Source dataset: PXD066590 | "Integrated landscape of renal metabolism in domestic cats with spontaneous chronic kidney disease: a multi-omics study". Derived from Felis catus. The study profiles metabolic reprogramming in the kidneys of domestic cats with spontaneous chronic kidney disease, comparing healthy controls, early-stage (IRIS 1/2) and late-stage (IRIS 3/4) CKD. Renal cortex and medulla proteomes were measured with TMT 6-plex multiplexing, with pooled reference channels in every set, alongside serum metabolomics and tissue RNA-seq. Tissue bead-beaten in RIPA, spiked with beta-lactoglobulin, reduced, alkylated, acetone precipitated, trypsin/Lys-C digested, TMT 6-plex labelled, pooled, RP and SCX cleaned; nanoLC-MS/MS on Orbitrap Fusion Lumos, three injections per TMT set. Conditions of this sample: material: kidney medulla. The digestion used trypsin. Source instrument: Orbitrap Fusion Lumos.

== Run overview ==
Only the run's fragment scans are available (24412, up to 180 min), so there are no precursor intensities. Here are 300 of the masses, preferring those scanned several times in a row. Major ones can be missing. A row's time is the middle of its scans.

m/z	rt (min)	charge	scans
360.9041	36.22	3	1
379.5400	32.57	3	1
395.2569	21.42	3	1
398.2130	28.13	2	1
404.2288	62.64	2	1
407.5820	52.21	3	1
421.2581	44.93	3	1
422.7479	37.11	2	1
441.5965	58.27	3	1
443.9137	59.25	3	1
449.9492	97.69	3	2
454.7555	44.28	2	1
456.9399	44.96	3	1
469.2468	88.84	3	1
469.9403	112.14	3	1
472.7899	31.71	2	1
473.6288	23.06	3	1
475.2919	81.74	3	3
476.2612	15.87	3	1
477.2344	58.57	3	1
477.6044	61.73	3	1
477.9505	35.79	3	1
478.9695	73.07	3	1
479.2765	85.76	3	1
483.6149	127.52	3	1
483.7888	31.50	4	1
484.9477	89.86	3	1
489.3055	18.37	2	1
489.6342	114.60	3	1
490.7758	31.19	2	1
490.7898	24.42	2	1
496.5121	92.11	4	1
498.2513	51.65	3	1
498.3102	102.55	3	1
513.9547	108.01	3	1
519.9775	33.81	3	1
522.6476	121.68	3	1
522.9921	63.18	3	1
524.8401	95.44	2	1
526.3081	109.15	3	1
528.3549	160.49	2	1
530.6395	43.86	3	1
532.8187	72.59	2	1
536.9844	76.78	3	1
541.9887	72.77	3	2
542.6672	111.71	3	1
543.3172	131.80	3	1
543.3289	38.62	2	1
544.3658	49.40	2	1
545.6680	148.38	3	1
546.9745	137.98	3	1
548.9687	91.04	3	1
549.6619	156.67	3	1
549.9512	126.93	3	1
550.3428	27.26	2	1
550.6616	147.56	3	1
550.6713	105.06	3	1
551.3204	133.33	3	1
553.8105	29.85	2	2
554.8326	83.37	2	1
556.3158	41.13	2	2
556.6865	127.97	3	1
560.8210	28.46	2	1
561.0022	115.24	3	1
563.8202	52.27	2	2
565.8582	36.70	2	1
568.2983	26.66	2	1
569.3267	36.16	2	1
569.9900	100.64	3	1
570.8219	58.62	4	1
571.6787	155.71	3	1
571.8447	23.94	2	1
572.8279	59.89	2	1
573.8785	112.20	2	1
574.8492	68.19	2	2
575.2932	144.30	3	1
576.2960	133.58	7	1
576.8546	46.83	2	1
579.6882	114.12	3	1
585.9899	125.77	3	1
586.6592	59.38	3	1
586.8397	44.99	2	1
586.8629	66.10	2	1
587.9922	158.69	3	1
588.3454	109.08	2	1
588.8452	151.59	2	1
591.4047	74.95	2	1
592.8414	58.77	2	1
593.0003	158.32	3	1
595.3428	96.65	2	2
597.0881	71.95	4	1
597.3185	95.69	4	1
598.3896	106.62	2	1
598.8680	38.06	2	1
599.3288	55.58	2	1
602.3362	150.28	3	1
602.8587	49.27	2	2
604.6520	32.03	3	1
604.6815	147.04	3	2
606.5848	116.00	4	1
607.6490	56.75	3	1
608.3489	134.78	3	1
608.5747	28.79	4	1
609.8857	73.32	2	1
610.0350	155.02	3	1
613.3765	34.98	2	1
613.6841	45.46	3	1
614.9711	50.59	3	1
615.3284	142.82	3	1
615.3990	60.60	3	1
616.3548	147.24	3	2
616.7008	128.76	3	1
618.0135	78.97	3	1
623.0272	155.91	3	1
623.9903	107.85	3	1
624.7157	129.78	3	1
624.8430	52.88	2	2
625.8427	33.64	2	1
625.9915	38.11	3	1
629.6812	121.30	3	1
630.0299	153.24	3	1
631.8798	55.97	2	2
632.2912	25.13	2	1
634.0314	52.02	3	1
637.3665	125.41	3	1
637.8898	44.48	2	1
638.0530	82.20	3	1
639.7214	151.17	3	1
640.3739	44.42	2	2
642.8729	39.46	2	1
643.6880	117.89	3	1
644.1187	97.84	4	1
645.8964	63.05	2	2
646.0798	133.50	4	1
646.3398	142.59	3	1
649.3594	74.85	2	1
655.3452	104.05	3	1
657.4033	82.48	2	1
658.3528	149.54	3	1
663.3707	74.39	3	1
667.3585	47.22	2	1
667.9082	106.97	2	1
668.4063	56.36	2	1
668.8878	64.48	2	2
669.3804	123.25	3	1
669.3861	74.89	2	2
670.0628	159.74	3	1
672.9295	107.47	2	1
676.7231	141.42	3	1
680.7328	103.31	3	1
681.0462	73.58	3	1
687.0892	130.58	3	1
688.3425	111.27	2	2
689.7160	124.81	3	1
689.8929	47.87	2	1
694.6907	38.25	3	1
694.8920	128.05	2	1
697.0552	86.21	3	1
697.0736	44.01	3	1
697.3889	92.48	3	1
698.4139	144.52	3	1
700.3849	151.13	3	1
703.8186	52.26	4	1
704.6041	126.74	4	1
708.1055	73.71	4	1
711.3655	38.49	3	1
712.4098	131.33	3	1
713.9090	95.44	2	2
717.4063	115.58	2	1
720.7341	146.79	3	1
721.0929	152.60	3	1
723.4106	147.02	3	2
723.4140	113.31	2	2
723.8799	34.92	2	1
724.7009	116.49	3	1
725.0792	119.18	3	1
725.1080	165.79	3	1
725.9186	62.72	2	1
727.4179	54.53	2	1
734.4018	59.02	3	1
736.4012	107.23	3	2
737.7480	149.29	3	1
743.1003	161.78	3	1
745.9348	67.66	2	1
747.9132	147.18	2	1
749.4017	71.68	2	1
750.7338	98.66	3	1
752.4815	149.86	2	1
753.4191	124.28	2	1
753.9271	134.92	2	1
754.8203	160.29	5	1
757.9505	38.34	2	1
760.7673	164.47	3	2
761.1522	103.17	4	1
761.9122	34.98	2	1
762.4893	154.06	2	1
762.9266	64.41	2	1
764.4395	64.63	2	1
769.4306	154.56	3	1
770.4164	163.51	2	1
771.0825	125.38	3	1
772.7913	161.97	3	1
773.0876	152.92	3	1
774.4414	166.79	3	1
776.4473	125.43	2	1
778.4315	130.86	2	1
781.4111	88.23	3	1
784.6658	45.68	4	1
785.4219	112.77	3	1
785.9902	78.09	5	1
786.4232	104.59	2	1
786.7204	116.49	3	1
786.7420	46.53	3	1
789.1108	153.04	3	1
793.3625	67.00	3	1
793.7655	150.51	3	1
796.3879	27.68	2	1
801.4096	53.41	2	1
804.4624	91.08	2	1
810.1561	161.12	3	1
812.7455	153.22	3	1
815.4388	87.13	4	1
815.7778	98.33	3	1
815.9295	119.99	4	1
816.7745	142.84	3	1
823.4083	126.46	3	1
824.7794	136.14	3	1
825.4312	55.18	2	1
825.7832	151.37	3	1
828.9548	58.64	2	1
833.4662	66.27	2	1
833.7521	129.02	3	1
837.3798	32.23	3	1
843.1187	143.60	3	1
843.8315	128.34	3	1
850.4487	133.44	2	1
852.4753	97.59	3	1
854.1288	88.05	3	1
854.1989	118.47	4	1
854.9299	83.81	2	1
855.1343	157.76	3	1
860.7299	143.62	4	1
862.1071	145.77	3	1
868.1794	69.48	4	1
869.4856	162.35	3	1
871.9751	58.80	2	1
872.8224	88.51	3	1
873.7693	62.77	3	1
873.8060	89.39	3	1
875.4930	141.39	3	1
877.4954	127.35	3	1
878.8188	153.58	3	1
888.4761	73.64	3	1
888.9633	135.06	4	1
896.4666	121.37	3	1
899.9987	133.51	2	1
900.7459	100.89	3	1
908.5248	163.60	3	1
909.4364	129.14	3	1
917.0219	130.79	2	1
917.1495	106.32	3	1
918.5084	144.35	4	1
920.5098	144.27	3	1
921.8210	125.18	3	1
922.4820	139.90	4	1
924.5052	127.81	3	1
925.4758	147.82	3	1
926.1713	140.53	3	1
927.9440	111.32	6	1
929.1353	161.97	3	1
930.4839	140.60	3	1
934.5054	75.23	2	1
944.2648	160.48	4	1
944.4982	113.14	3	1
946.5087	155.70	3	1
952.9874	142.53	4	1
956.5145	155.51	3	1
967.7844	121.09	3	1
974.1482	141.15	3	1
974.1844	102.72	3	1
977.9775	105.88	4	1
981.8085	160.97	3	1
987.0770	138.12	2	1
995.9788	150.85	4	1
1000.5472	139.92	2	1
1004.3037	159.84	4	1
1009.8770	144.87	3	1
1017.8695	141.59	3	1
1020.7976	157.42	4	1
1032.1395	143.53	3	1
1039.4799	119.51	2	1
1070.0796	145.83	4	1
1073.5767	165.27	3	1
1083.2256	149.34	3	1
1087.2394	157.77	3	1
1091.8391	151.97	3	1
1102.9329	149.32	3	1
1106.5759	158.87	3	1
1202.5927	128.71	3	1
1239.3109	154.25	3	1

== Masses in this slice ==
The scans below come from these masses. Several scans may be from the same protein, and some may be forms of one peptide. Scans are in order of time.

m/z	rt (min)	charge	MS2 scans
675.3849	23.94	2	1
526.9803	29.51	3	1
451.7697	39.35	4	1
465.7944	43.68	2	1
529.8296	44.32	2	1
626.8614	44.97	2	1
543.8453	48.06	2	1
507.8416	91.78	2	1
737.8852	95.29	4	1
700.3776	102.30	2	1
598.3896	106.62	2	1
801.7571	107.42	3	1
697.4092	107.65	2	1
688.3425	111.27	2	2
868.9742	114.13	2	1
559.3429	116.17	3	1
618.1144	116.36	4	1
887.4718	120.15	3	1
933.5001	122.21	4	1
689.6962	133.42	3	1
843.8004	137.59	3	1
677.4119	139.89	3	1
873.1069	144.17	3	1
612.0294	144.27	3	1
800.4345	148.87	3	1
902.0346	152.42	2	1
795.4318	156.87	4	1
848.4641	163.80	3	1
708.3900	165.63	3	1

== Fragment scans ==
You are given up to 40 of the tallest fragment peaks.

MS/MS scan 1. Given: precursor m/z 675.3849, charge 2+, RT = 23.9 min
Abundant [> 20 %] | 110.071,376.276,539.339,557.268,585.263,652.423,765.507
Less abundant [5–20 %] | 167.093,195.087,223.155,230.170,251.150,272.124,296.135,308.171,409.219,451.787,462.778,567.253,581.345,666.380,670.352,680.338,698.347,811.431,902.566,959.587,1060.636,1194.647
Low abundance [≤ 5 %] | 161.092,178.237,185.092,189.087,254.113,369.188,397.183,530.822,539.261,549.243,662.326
Peak identities: 376.276 -> y1, 539.339 -> y2, 652.423 -> y3, 765.507 -> y4, 902.566 -> y5, 451.787 -> y5++, 959.587 -> y6, 1060.636 -> y7, 530.822 -> y7++, 581.345 -> y8++, 189.087 -> b2, 585.263 -> b6, 698.347 -> b7, 811.431 -> b8, 272.124 -> b3-H2O, 567.253 -> b6-H2O, 680.338 -> b7-H2O, 161.092 -> a2, 557.268 -> a6, 670.352 -> a7, 666.380 -> prec-H2O++, 167.093 -> int GH-CO, 195.087 -> int GH, 223.155 -> int HL-CO, 251.150 -> int HL, 296.135 -> int TGH, 308.171 -> int GHL, 397.183 -> int TTGH, 409.219 -> int TGHL, 110.071 -> imm H, 230.170 -> intact tag
Match: STTTGHLIYK(+229.16) 99%
Source protein: Elongation factor 1-alpha 1 (EEF1A1, Q66RN5)

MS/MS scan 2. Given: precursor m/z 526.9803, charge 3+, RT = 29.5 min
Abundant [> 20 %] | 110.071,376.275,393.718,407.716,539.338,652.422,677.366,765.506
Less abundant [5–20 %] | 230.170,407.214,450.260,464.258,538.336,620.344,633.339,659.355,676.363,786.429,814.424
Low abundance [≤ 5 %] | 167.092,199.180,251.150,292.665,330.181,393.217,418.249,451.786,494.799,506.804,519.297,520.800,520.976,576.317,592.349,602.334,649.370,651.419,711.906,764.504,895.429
Relative to scan 1, this peptide measures about 229.16 Da heavier. The peaks in common include scan 1's y1, y2, y3, y4 and y5++. Moved by the same mass: scan 1's b2 to 418.249, b6 to 814.424.
Peak identities: 376.275 -> y1, 539.338 -> y2, 652.422 -> y3, 765.506 -> y4, 451.786 -> y5++, 418.249 -> b2, 519.297 -> b3, 620.344 -> b4, 677.366 -> b5, 814.424 -> b6, 407.716 -> b6++, 464.258 -> b7++, 520.800 -> b8++, 602.334 -> b9++, 659.355 -> b5-H2O, 592.349 -> a4, 649.370 -> a5, 786.429 -> a6, 520.976 -> prec-H2O+++, 251.150 -> int HL, 110.071 -> imm H, 230.170 -> intact tag
Match: (+229.16)-STTTGHLIYK(+229.16) 99%
Source protein: Elongation factor 1-alpha 1 (EEF1A1, Q66RN5)

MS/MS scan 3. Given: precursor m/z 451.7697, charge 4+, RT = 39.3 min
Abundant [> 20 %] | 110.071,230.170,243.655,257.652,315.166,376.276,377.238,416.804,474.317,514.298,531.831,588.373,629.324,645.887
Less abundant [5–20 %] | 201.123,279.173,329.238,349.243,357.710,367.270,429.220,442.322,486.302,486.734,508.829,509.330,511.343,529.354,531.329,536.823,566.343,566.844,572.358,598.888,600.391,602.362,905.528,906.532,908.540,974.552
Peak identities: 376.276 -> y1, 367.270 -> y2++, 416.804 -> y3++, 474.317 -> y4++, 531.831 -> y5++, 588.373 -> y6++, 645.887 -> y7++, 357.710 -> y8++++, 377.238 -> b1, 514.298 -> b2, 257.652 -> b2++, 629.324 -> b3, 315.166 -> b3++, 429.220 -> b5++, 486.734 -> b6++, 349.243 -> a1, 486.302 -> a2, 572.358 -> int DVK(+229.16), 110.071 -> imm H, 230.170 -> intact tag
Match: (+229.16)-FHDIDDVK(+229.16)K(+229.16) 99%
Source protein: inorganic diphosphatase (PPA2, A0ABI7ZF46)

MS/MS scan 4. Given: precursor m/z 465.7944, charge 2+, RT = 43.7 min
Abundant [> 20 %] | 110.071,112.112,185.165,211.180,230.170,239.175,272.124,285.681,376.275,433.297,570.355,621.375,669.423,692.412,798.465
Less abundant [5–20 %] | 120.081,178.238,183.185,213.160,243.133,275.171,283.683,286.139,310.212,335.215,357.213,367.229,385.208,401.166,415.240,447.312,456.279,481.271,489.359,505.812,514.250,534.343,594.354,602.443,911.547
Peak identities: nothing assigned
Match: unidentified

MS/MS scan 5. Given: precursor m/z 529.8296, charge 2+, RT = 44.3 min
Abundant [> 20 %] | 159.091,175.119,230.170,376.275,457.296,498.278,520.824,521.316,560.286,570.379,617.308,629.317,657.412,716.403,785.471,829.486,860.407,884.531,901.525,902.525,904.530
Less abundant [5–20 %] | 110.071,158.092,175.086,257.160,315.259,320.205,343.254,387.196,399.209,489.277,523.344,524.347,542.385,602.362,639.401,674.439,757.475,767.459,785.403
Peak identities: 175.119 -> y1, 489.277 -> y4, 602.362 -> y5, 716.403 -> y6, 343.254 -> b1, 457.296 -> b2, 570.379 -> b3, 657.412 -> b4, 785.471 -> b5, 884.531 -> b6, 158.092 -> y1-NH3, 257.160 -> y2-NH3, 639.401 -> b4-H2O, 767.459 -> b5-H2O, 315.259 -> a1, 542.385 -> a3, 757.475 -> a5, 520.824 -> prec-H2O++, 521.316 -> prec-NH3++, 230.170 -> intact tag
Match: (+229.16)-LNLSQVR 99%
Source protein: ATP-dependent RNA helicase (DDX1, A0ABI7X6H9)

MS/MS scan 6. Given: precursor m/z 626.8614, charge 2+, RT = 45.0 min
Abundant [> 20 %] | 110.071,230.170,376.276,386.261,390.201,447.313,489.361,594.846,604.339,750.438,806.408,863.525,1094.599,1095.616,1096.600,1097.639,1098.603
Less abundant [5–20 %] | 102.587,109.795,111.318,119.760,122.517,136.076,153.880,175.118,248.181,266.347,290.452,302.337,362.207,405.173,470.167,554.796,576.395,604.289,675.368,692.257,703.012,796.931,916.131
Peak identities: 376.276 -> y1, 447.313 -> y2, 750.438 -> y5, 863.525 -> y6, 390.201 -> b1, 604.339 -> b3, 675.368 -> b4, 806.408 -> b5, 362.207 -> a1, 230.170 -> intact tag
Match: (+229.16)-C(+57.02)ITAMAK(+229.16) 99%
Source protein: Paxillin (PXN, A0ABI7ZX44)

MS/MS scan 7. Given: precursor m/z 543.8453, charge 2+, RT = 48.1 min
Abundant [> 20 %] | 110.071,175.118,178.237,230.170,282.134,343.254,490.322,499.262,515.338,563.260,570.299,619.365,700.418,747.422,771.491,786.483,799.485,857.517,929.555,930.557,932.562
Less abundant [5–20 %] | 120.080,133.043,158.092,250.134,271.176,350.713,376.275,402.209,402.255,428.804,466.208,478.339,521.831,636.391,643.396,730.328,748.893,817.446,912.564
Peak identities: 175.118 -> y1, 786.483 -> y7, 402.255 -> b2, 515.338 -> b3, 643.396 -> b4, 700.418 -> b5, 799.485 -> b6, 912.564 -> b7, 158.092 -> y1-NH3, 271.176 -> y2-NH3, 771.491 -> a6, 230.170 -> intact tag
Match: (+229.16)-ATIQGVLR 99%
Source protein: AP-2 complex subunit alpha (AP2A1, A0ABI7ZEH1)

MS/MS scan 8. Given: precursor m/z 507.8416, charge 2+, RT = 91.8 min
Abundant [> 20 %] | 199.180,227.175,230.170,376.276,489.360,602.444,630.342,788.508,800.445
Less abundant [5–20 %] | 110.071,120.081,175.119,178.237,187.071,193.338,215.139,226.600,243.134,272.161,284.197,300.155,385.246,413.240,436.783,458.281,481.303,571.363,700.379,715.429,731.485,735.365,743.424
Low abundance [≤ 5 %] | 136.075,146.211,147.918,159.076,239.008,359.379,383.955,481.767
Peak identities: 376.276 -> y1, 489.360 -> y2, 602.444 -> y3, 731.485 -> y4, 788.508 -> y5, 227.175 -> b2, 284.197 -> b3, 413.240 -> b4, 199.180 -> a2, 385.246 -> a4, 159.076 -> int GE-CO, 187.071 -> int GE, 215.139 -> int EL-CO, 243.134 -> int EL, 300.155 -> int IGE, 230.170 -> intact tag
Match: IIGELLK(+229.16) 70%; else LLGELLK(+229.16) 30%
Source protein: Chaperonin containing TCP1 subunit 6A (CCT6A, A0ABI7XM07)

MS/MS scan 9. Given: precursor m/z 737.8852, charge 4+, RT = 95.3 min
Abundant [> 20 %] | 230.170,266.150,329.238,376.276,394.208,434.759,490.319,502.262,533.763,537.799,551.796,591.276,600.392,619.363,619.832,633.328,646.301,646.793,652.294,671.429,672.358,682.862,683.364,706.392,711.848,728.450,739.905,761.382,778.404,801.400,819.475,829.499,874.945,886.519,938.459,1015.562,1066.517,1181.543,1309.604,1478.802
Peak identities: nothing assigned
Match: no peptide assigned

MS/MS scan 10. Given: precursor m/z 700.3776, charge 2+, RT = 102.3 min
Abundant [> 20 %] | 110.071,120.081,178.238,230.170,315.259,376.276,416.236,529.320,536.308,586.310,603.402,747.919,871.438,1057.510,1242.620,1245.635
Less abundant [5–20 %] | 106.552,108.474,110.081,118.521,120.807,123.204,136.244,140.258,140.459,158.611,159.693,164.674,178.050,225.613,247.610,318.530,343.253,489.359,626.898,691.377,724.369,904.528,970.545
Peak identities: 376.276 -> y1, 536.308 -> y2, 724.369 -> y4, 871.438 -> y5, 1057.510 -> y7, 343.253 -> b1, 529.320 -> b3, 315.259 -> a1, 691.377 -> prec-H2O++, 120.081 -> imm F, 230.170 -> intact tag
Match: (+229.16)-IADFGMC(+57.02)K(+229.16) 85%; else (+229.16)-LADFGMC(+57.02)K(+229.16) 10%
Source protein: Protein kinase C (PRKCA, A0ABI7X0T1)

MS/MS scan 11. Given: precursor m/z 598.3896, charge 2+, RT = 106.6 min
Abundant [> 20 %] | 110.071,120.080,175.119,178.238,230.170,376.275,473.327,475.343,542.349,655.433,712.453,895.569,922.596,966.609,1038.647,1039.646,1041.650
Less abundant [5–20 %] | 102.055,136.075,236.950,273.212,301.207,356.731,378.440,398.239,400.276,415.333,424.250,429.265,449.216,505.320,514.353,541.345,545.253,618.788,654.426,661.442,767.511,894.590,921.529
Peak identities: 175.119 -> y1, 541.345 -> y5, 654.426 -> y6, 767.511 -> y7, 895.569 -> y9, 301.207 -> b1, 429.265 -> b3, 542.349 -> b4, 655.433 -> b5, 712.453 -> b6, 922.596 -> b8, 273.212 -> a1, 514.353 -> a4, 894.590 -> a8, 230.170 -> intact tag
Match: (+229.16)-AGAILGPLVR 99%
Source protein: Major facilitator superfamily (MFS) profile domain-containing protein (SLC22A12, A0ABI7ZDX3)

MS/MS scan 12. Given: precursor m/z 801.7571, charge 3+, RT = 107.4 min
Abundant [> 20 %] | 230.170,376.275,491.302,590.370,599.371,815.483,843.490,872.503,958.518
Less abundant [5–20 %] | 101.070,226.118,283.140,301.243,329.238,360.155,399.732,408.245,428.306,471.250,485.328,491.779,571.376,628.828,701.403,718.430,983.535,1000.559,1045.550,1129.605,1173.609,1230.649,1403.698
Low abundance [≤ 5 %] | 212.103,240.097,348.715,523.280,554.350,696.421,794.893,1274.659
Peak identities: 376.275 -> y1, 491.302 -> y2, 590.370 -> y3, 718.430 -> y4, 815.483 -> y5, 408.245 -> y5++, 872.503 -> y6, 1000.559 -> y7, 1129.605 -> y8, 1230.649 -> y9, 329.238 -> b1, 428.306 -> b2, 485.328 -> b3, 599.371 -> b4, 696.421 -> b5, 843.490 -> b6, 958.518 -> b7, 1045.550 -> b8, 1173.609 -> b9, 1274.659 -> b10, 1403.698 -> b11, 701.403 -> y4-NH3, 399.732 -> y5-NH3++, 983.535 -> y7-NH3, 491.779 -> y7-H2O++, 301.243 -> a1, 571.376 -> a4, 212.103 -> int NP, 226.118 -> int PQ, 283.140 -> int QGP, 360.155 -> int PFD, 101.070 -> imm Q, 230.170 -> intact tag
Match: (+229.16)-VVGNPFDSQTEQGPQVDK(+229.16) 99%
Source protein: Aldehyde dehydrogenase domain-containing protein (ALDH2, A0ABI8ADG5)

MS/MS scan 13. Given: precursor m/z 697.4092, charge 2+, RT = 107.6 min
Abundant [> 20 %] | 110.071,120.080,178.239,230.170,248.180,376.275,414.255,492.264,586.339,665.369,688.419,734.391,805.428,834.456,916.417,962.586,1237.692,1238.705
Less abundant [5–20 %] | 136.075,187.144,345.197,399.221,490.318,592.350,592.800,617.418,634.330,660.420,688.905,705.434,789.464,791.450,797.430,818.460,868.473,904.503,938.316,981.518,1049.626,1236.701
Peak identities: 376.275 -> y1, 490.318 -> y2, 660.420 -> y4, 789.464 -> y5, 1049.626 -> y7, 345.197 -> b1, 492.264 -> b2, 734.391 -> b4, 805.428 -> b5, 904.503 -> b6, 120.080 -> imm F, 230.170 -> intact tag
Match: (+229.16)-DFLEAVNK(+229.16) 99%
Source protein: 26S proteasome regulatory subunit 7 (PSMC2, A0ABI7XUM1)

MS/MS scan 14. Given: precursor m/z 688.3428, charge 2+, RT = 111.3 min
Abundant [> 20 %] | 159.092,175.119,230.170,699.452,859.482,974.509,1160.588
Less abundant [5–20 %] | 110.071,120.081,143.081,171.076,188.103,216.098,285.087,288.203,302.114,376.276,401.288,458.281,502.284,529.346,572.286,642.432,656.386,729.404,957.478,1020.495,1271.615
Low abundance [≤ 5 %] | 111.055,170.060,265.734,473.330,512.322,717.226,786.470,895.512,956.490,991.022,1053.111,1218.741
Peak identities: 175.119 -> y1, 1160.588 -> y11, 216.098 -> b3, 572.286 -> b6, 111.055 -> b2-H2O, 188.103 -> a3
Match: GASERANGSGSRAR 45%
Source protein: Protein kinase C (PRKCA, A0ABI7X0T1), if the peptide is right

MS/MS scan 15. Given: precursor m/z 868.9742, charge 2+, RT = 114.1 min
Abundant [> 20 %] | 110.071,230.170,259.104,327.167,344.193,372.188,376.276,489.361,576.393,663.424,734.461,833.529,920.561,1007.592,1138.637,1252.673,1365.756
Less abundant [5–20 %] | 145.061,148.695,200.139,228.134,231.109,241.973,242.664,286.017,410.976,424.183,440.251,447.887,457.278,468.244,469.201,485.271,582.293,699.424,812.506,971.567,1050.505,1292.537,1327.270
Peak identities: nothing assigned
Match: no reliable match

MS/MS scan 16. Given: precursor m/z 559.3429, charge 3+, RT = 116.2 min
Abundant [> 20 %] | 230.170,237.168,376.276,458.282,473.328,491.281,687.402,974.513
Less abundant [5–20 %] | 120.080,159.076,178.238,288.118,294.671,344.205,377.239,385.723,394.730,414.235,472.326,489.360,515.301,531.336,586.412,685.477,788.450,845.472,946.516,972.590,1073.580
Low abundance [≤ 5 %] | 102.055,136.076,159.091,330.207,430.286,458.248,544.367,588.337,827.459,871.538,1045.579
Peak identities: nothing assigned
Match: unidentified

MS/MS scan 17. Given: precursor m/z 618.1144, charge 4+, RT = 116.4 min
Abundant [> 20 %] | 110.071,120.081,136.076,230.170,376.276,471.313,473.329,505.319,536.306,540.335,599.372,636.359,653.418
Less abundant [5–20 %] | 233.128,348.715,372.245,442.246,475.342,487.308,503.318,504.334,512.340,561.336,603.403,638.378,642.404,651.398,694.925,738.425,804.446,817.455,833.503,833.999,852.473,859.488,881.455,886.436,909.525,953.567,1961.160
Peak identities: 376.276 -> y1, 505.319 -> y2, 636.359 -> y3, 804.446 -> y5, 638.378 -> y7++, 694.925 -> y8++, 852.473 -> y11++, 540.335 -> b4, 653.418 -> b5, 833.503 -> b12++, 487.308 -> y2-H2O, 512.340 -> a4, 230.170 -> intact tag, 833.999 -> b12++ isotope
Match: (+229.16)-GGPVILADEIK(+229.16)NPAMEK(+229.16) 99%
Source protein: AH domain-containing protein (ARFIP1, A0ABI7ZCG1)

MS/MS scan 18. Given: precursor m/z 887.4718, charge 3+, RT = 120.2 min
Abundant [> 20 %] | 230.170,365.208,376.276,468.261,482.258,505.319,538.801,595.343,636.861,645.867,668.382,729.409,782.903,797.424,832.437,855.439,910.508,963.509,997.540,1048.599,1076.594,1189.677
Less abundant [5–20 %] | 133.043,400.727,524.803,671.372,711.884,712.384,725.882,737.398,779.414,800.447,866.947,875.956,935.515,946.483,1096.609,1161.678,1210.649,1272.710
Peak identities: 376.276 -> y1, 505.319 -> y2, 668.382 -> y3, 797.424 -> y4, 910.508 -> y5, 997.540 -> y6, 1096.609 -> y7, 1210.649 -> y8, 729.409 -> b4, 365.208 -> b4++, 800.447 -> b5, 400.727 -> b5++, 963.509 -> b6, 482.258 -> b6++, 1076.594 -> b7, 538.801 -> b7++, 1189.677 -> b8, 595.343 -> b8++, 645.867 -> b9++, 725.882 -> b10++, 782.903 -> b11++, 832.437 -> b12++, 875.956 -> b13++, 779.414 -> y4-H2O, 712.384 -> b4-NH3, 946.483 -> b6-NH3, 1272.710 -> b9-H2O, 636.861 -> b9-H2O++, 866.947 -> b13-H2O++, 935.515 -> a6, 1048.599 -> a7, 1161.678 -> a8, 133.043 -> imm C(cam), 230.170 -> intact tag
Match: (+229.16)-RVEDAYILTC(+57.02)NVSLEYEK(+229.16) 99%
Source protein: Chaperonin containing TCP1 subunit 6A (CCT6A, A0ABI7XM07)

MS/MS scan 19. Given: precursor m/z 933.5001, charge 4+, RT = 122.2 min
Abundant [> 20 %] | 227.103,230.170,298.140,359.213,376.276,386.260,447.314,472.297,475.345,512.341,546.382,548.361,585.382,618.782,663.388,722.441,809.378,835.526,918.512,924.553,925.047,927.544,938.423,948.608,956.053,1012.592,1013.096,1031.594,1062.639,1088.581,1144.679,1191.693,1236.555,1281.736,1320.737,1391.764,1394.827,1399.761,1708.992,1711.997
Peak identities: 376.276 -> y1, 447.314 -> y2, 548.361 -> y3, 663.388 -> y4, 1399.761 -> y12, 927.544 -> y14++, 956.053 -> y15++, 1012.592 -> y16++, 809.378 -> b8, 938.423 -> b9, 298.140 -> int AEP, 512.341 -> int GPK(+229.16), 230.170 -> intact tag, 1013.096 -> y16++ isotope
Match: VHVSEEGAEPEAMLEVLGPK(+229.16)PALPAGTEDTAK(+229.16) 90%
Source protein: Gelsolin (GSN, Q3SX14, Bos taurus), a common contaminant

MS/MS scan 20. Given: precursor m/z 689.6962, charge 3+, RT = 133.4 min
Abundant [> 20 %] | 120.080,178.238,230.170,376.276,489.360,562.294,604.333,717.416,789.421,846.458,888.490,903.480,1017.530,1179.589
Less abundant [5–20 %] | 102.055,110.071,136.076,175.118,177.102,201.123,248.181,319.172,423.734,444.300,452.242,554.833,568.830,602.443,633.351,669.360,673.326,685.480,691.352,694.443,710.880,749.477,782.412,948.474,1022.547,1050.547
Peak identities: 175.118 -> y1, 319.172 -> y3, 562.294 -> y6, 789.421 -> y8, 888.490 -> y9, 1017.530 -> y10, 444.300 -> b2, 604.333 -> b3, 717.416 -> b4, 846.458 -> b5, 903.480 -> b6, 1050.547 -> b7, 1179.589 -> b8, 673.326 -> y7-NH3, 1022.547 -> a7, 102.055 -> imm E, 120.080 -> imm F, 230.170 -> intact tag
Match: (+229.16)-ITC(+57.02)LEGFEVVQGSVGSR 99%
Source protein: Complement C1s (C1S, A0ABI7YR20)

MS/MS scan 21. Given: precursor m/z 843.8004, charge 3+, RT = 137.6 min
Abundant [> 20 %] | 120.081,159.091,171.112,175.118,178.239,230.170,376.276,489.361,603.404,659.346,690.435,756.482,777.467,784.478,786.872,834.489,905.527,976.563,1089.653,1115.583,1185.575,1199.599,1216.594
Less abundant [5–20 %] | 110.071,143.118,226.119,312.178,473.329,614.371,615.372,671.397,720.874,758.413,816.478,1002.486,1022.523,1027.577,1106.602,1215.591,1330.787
Peak identities: 376.276 -> y1, 489.361 -> y2, 603.404 -> y3, 690.435 -> y4, 777.467 -> y5, 834.489 -> y6, 905.527 -> y7, 976.563 -> y8, 1089.653 -> y9, 1330.787 -> y11, 1027.577 -> y18++, 1106.602 -> y20++, 171.112 -> b2, 1199.599 -> b12, 720.874 -> b14++, 816.478 -> y6-H2O, 143.118 -> a2, 110.071 -> imm H, 120.081 -> imm F, 230.170 -> intact tag
Match: VAFTGSTEVGHLIQIAAGSSNLK(+229.16) 99%
Source protein: Aldehyde dehydrogenase domain-containing protein (ALDH2, A0ABI8ADG5)

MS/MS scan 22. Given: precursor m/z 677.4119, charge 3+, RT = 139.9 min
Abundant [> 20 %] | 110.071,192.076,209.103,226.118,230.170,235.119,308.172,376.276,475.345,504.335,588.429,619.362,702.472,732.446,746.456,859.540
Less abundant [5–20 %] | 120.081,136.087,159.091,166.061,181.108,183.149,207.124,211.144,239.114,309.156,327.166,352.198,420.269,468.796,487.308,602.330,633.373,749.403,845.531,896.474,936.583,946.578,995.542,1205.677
Peak identities: 376.276 -> y1, 504.335 -> y2, 619.362 -> y3, 732.446 -> y4, 845.531 -> y5, 946.578 -> y6, 239.114 -> b2, 352.198 -> b3, 633.373 -> b6, 746.456 -> b7, 859.540 -> b8, 487.308 -> y2-NH3, 602.330 -> y3-NH3, 309.156 -> int PQT-H2O, 327.166 -> int PQT, 110.071 -> imm H, 230.170 -> intact tag
Match: THLPLALLPQTLLDQK(+229.16) 99%
Source protein: Sulfotransferase (LOC101088902, A0ABI7ZWZ8)

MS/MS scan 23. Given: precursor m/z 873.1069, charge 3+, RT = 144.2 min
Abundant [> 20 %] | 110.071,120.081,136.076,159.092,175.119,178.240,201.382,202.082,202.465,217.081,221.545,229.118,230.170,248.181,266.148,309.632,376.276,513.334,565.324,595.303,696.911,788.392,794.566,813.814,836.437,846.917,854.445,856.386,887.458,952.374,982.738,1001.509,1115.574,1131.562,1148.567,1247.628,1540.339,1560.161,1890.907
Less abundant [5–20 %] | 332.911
Peak identities: 376.276 -> y1, 513.334 -> y2, 788.392 -> y4, 887.458 -> y5, 1115.574 -> y7, 565.324 -> b3, 854.445 -> b6, 1001.509 -> b7, 836.437 -> b6-H2O, 217.081 -> int SE, 229.118 -> int DL, 110.071 -> imm H, 120.081 -> imm F, 159.092 -> imm W, 230.170 -> intact tag
Match: (+229.16)-STFTSTFVSEWDLVC(+57.02)DHK(+229.16) 90%
Source protein: a variant or close relative of Major facilitator superfamily (MFS) profile domain-containing protein (SLC22A12, A0ABI7ZDX3)

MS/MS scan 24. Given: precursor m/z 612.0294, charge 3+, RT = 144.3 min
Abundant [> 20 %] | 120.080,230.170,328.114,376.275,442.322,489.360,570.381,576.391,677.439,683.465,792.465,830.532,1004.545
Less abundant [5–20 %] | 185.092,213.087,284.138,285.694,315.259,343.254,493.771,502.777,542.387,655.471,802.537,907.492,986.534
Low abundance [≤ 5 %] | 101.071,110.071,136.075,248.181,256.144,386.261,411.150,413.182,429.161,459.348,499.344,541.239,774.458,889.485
Peak identities: 376.275 -> y1, 489.360 -> y2, 576.391 -> y3, 677.439 -> y4, 792.465 -> y5, 907.492 -> y6, 1004.545 -> y7, 502.777 -> y7++, 343.254 -> b1, 442.322 -> b2, 570.381 -> b3, 683.465 -> b4, 830.532 -> b5, 774.458 -> y5-H2O, 889.485 -> y6-H2O, 986.534 -> y7-H2O, 493.771 -> y7-H2O++, 315.259 -> a1, 542.387 -> a3, 655.471 -> a4, 802.537 -> a5, 185.092 -> int PD-CO, 213.087 -> int PD, 328.114 -> int PDD, 429.161 -> int PDDT, 101.071 -> imm Q, 120.080 -> imm F, 230.170 -> intact tag
Match: (+229.16)-LVQLFPDDTSLK(+229.16) 99%
Source protein: Aspartate beta-hydroxylase (ASPH, A0ABI7WJA8)

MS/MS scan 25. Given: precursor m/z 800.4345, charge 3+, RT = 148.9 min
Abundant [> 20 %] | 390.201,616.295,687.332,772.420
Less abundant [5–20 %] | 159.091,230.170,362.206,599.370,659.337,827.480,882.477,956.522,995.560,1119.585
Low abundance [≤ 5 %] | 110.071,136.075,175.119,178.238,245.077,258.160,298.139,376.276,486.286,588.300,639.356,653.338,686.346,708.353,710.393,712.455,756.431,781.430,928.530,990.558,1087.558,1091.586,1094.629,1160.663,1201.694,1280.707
Peak identities: 175.119 -> y1, 639.356 -> y5, 710.393 -> y6, 781.430 -> y7, 882.477 -> y8, 995.560 -> y9, 1094.629 -> y10, 1280.707 -> y11, 486.286 -> b4, 599.370 -> b5, 712.455 -> b6, 827.480 -> b7, 956.522 -> b8, 1119.585 -> b9, 928.530 -> a8, 1091.586 -> a9, 110.071 -> imm H, 136.075 -> imm Y, 159.091 -> imm W, 230.170 -> intact tag
Match: (+229.16)-AGGALIDEYWVLTAAHVVER 99%
Source protein: Complement C1s (C1S, A0ABI7YR20)

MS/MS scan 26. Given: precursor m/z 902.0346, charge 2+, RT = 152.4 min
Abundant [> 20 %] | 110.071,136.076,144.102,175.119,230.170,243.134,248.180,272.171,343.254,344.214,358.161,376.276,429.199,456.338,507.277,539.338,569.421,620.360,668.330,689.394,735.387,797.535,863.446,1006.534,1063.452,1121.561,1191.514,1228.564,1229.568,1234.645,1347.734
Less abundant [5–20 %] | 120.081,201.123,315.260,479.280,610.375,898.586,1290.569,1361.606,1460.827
Peak identities: 175.119 -> y1, 1006.534 -> y9, 1121.561 -> y10, 1234.645 -> y11, 1347.734 -> y12, 343.254 -> b1, 456.338 -> b2, 569.421 -> b3, 797.535 -> b5, 898.586 -> b6, 315.260 -> a1, 230.170 -> intact tag
Match: (+229.16)-LLLLDTVTMQVTAR 99%
Source protein: Coatomer subunit gamma (COPG1, A0ABI7WWD7)

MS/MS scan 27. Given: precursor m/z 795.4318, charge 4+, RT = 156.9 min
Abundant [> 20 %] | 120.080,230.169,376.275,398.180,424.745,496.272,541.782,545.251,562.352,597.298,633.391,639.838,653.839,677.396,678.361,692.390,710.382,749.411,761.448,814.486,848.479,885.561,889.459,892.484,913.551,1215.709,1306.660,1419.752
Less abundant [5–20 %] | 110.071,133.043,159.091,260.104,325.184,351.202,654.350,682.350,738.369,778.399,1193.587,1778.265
Peak identities: 376.275 -> y1, 562.352 -> y2, 633.391 -> y3, 761.448 -> y4, 892.484 -> y5, 1215.709 -> y8, 496.272 -> b2, 692.390 -> b4, 749.411 -> b5, 848.479 -> b6, 424.745 -> b6++, 1193.587 -> b9, 597.298 -> b9++, 653.839 -> b10++, 1419.752 -> b11, 710.382 -> b11++, 260.104 -> int VC(+57.02), 398.180 -> int PWN, 545.251 -> int PWNF, 110.071 -> imm H, 120.080 -> imm F, 133.043 -> imm C(cam), 159.091 -> imm W, 230.169 -> intact tag
Match: (+229.16)-HEPVGVC(+57.02)GQIIPWNFPLLMQAWK(+229.16) 99%
Source protein: Aldehyde dehydrogenase domain-containing protein (ALDH2, A0ABI8ADG5)

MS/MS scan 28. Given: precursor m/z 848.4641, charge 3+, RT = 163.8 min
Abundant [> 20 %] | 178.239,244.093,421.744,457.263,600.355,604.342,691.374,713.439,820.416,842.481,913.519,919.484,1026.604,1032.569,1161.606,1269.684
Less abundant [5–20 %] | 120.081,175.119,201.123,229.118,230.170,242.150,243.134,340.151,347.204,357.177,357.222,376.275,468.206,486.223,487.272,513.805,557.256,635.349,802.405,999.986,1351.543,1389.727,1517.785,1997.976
Peak identities: 175.119 -> y1, 347.204 -> y3, 604.342 -> y6, 691.374 -> y7, 820.416 -> y8, 919.484 -> y9, 1032.569 -> y10, 1161.606 -> y11, 1389.727 -> y13, 1517.785 -> y14, 487.272 -> b2, 600.355 -> b3, 713.439 -> b4, 842.481 -> b5, 913.519 -> b6, 1026.604 -> b7, 1269.684 -> b9, 802.405 -> y8-H2O, 201.123 -> int SL, 229.118 -> int DL, 242.150 -> int QL, 243.134 -> int LE, 244.093 -> int QD, 357.177 -> int IQD, 486.223 -> int QDLE, 230.170 -> intact tag
Match: (+229.16)-EQLLEAIQDLELVESGSLTAR 99%
Source protein: U8 snoRNA-decapping enzyme (NUDT16, A0ABI7ZD74)

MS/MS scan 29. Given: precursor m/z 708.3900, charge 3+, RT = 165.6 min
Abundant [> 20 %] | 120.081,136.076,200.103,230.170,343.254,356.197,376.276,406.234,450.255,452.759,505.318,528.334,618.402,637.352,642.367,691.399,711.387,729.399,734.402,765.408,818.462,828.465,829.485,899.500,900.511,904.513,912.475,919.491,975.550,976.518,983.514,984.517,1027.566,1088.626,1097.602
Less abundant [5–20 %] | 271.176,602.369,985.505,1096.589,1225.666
Peak identities: 637.352 -> y5, 765.408 -> y6, 912.475 -> y7, 983.514 -> y8, 1096.589 -> y9, 343.254 -> b1, 642.367 -> b4, 729.399 -> b5, 828.465 -> b6, 899.500 -> b7, 1027.566 -> b8, 271.176 -> y2-NH3, 711.387 -> b5-H2O, 200.103 -> int AQ, 120.081 -> imm F, 230.170 -> intact tag, 984.517 -> y8 isotope
Match: (+229.16)-LSPDSVAQLAFQMAFLR 99%
Source protein: Carnitine O-palmitoyltransferase 2, mitochondrial (CPT2, A0ABI7ZFN6)

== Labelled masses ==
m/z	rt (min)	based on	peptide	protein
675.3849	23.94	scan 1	STTTGHLIYK(+229.16)	EEF1A1
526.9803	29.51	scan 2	(+229.16)-STTTGHLIYK(+229.16)	EEF1A1
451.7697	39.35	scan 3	(+229.16)-FHDIDDVK(+229.16)K(+229.16)	PPA2
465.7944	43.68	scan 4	not assigned	-
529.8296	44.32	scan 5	(+229.16)-LNLSQVR	DDX1
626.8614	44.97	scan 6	(+229.16)-C(+57.02)ITAMAK(+229.16)	PXN
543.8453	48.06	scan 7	(+229.16)-ATIQGVLR	AP2A1
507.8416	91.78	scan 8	IIGELLK(+229.16) (I or L uncertain)	CCT6A
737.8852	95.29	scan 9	not assigned	-
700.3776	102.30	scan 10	(+229.16)-IADFGMC(+57.02)K(+229.16)	PRKCA
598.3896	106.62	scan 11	(+229.16)-AGAILGPLVR	SLC22A12
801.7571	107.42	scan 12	(+229.16)-VVGNPFDSQTEQGPQVDK(+229.16)	ALDH2
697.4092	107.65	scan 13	(+229.16)-DFLEAVNK(+229.16)	PSMC2
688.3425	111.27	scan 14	GASERANGSGSRAR (only a guess)	PRKCA, if the peptide is right
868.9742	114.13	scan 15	not assigned	-
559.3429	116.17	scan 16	not assigned	-
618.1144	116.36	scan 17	(+229.16)-GGPVILADEIK(+229.16)NPAMEK(+229.16)	ARFIP1
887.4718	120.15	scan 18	(+229.16)-RVEDAYILTC(+57.02)NVSLEYEK(+229.16)	CCT6A
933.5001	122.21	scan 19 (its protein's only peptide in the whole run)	VHVSEEGAEPEAMLEVLGPK(+229.16)PALPAGTEDTAK(+229.16)	GSN of Bos taurus, a contaminant (rests on one peptide)
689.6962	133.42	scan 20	(+229.16)-ITC(+57.02)LEGFEVVQGSVGSR	C1S
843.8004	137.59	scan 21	VAFTGSTEVGHLIQIAAGSSNLK(+229.16)	ALDH2
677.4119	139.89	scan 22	THLPLALLPQTLLDQK(+229.16)	Sulfotransferase (A0ABI7ZWZ8)
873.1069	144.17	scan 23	(+229.16)-STFTSTFVSEWDLVC(+57.02)DHK(+229.16)	a variant or close relative of SLC22A12
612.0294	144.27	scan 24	(+229.16)-LVQLFPDDTSLK(+229.16)	ASPH
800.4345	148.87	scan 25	(+229.16)-AGGALIDEYWVLTAAHVVER	C1S
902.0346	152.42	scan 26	(+229.16)-LLLLDTVTMQVTAR	COPG1
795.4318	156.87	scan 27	(+229.16)-HEPVGVC(+57.02)GQIIPWNFPLLMQAWK(+229.16)	ALDH2
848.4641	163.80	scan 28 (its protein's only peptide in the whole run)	(+229.16)-EQLLEAIQDLELVESGSLTAR	NUDT16 (rests on one peptide)
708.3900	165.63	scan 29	(+229.16)-LSPDSVAQLAFQMAFLR	CPT2

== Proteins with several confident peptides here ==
- Scans 8 and 18: 2 peptides of Chaperonin containing TCP1 subunit 6A (CCT6A, A0ABI7XM07). These scans cover residues 98-104 and 224-241 of its 531 residues.
- Scans 11 and 23: 2 peptides of Major facilitator superfamily (MFS) profile domain-containing protein (SLC22A12, A0ABI7ZDX3) or of its close relatives.
- Scans 12, 21 and 27: 3 peptides of Aldehyde dehydrogenase domain-containing protein (ALDH2, A0ABI8ADG5). These scans cover residues 173-195, 258-280 and 347-364 of its 596 residues.
- Scans 20 and 25: 2 peptides of Complement C1s (C1S, A0ABI7YR20). These scans cover residues 325-341 and 466-485 of its 695 residues.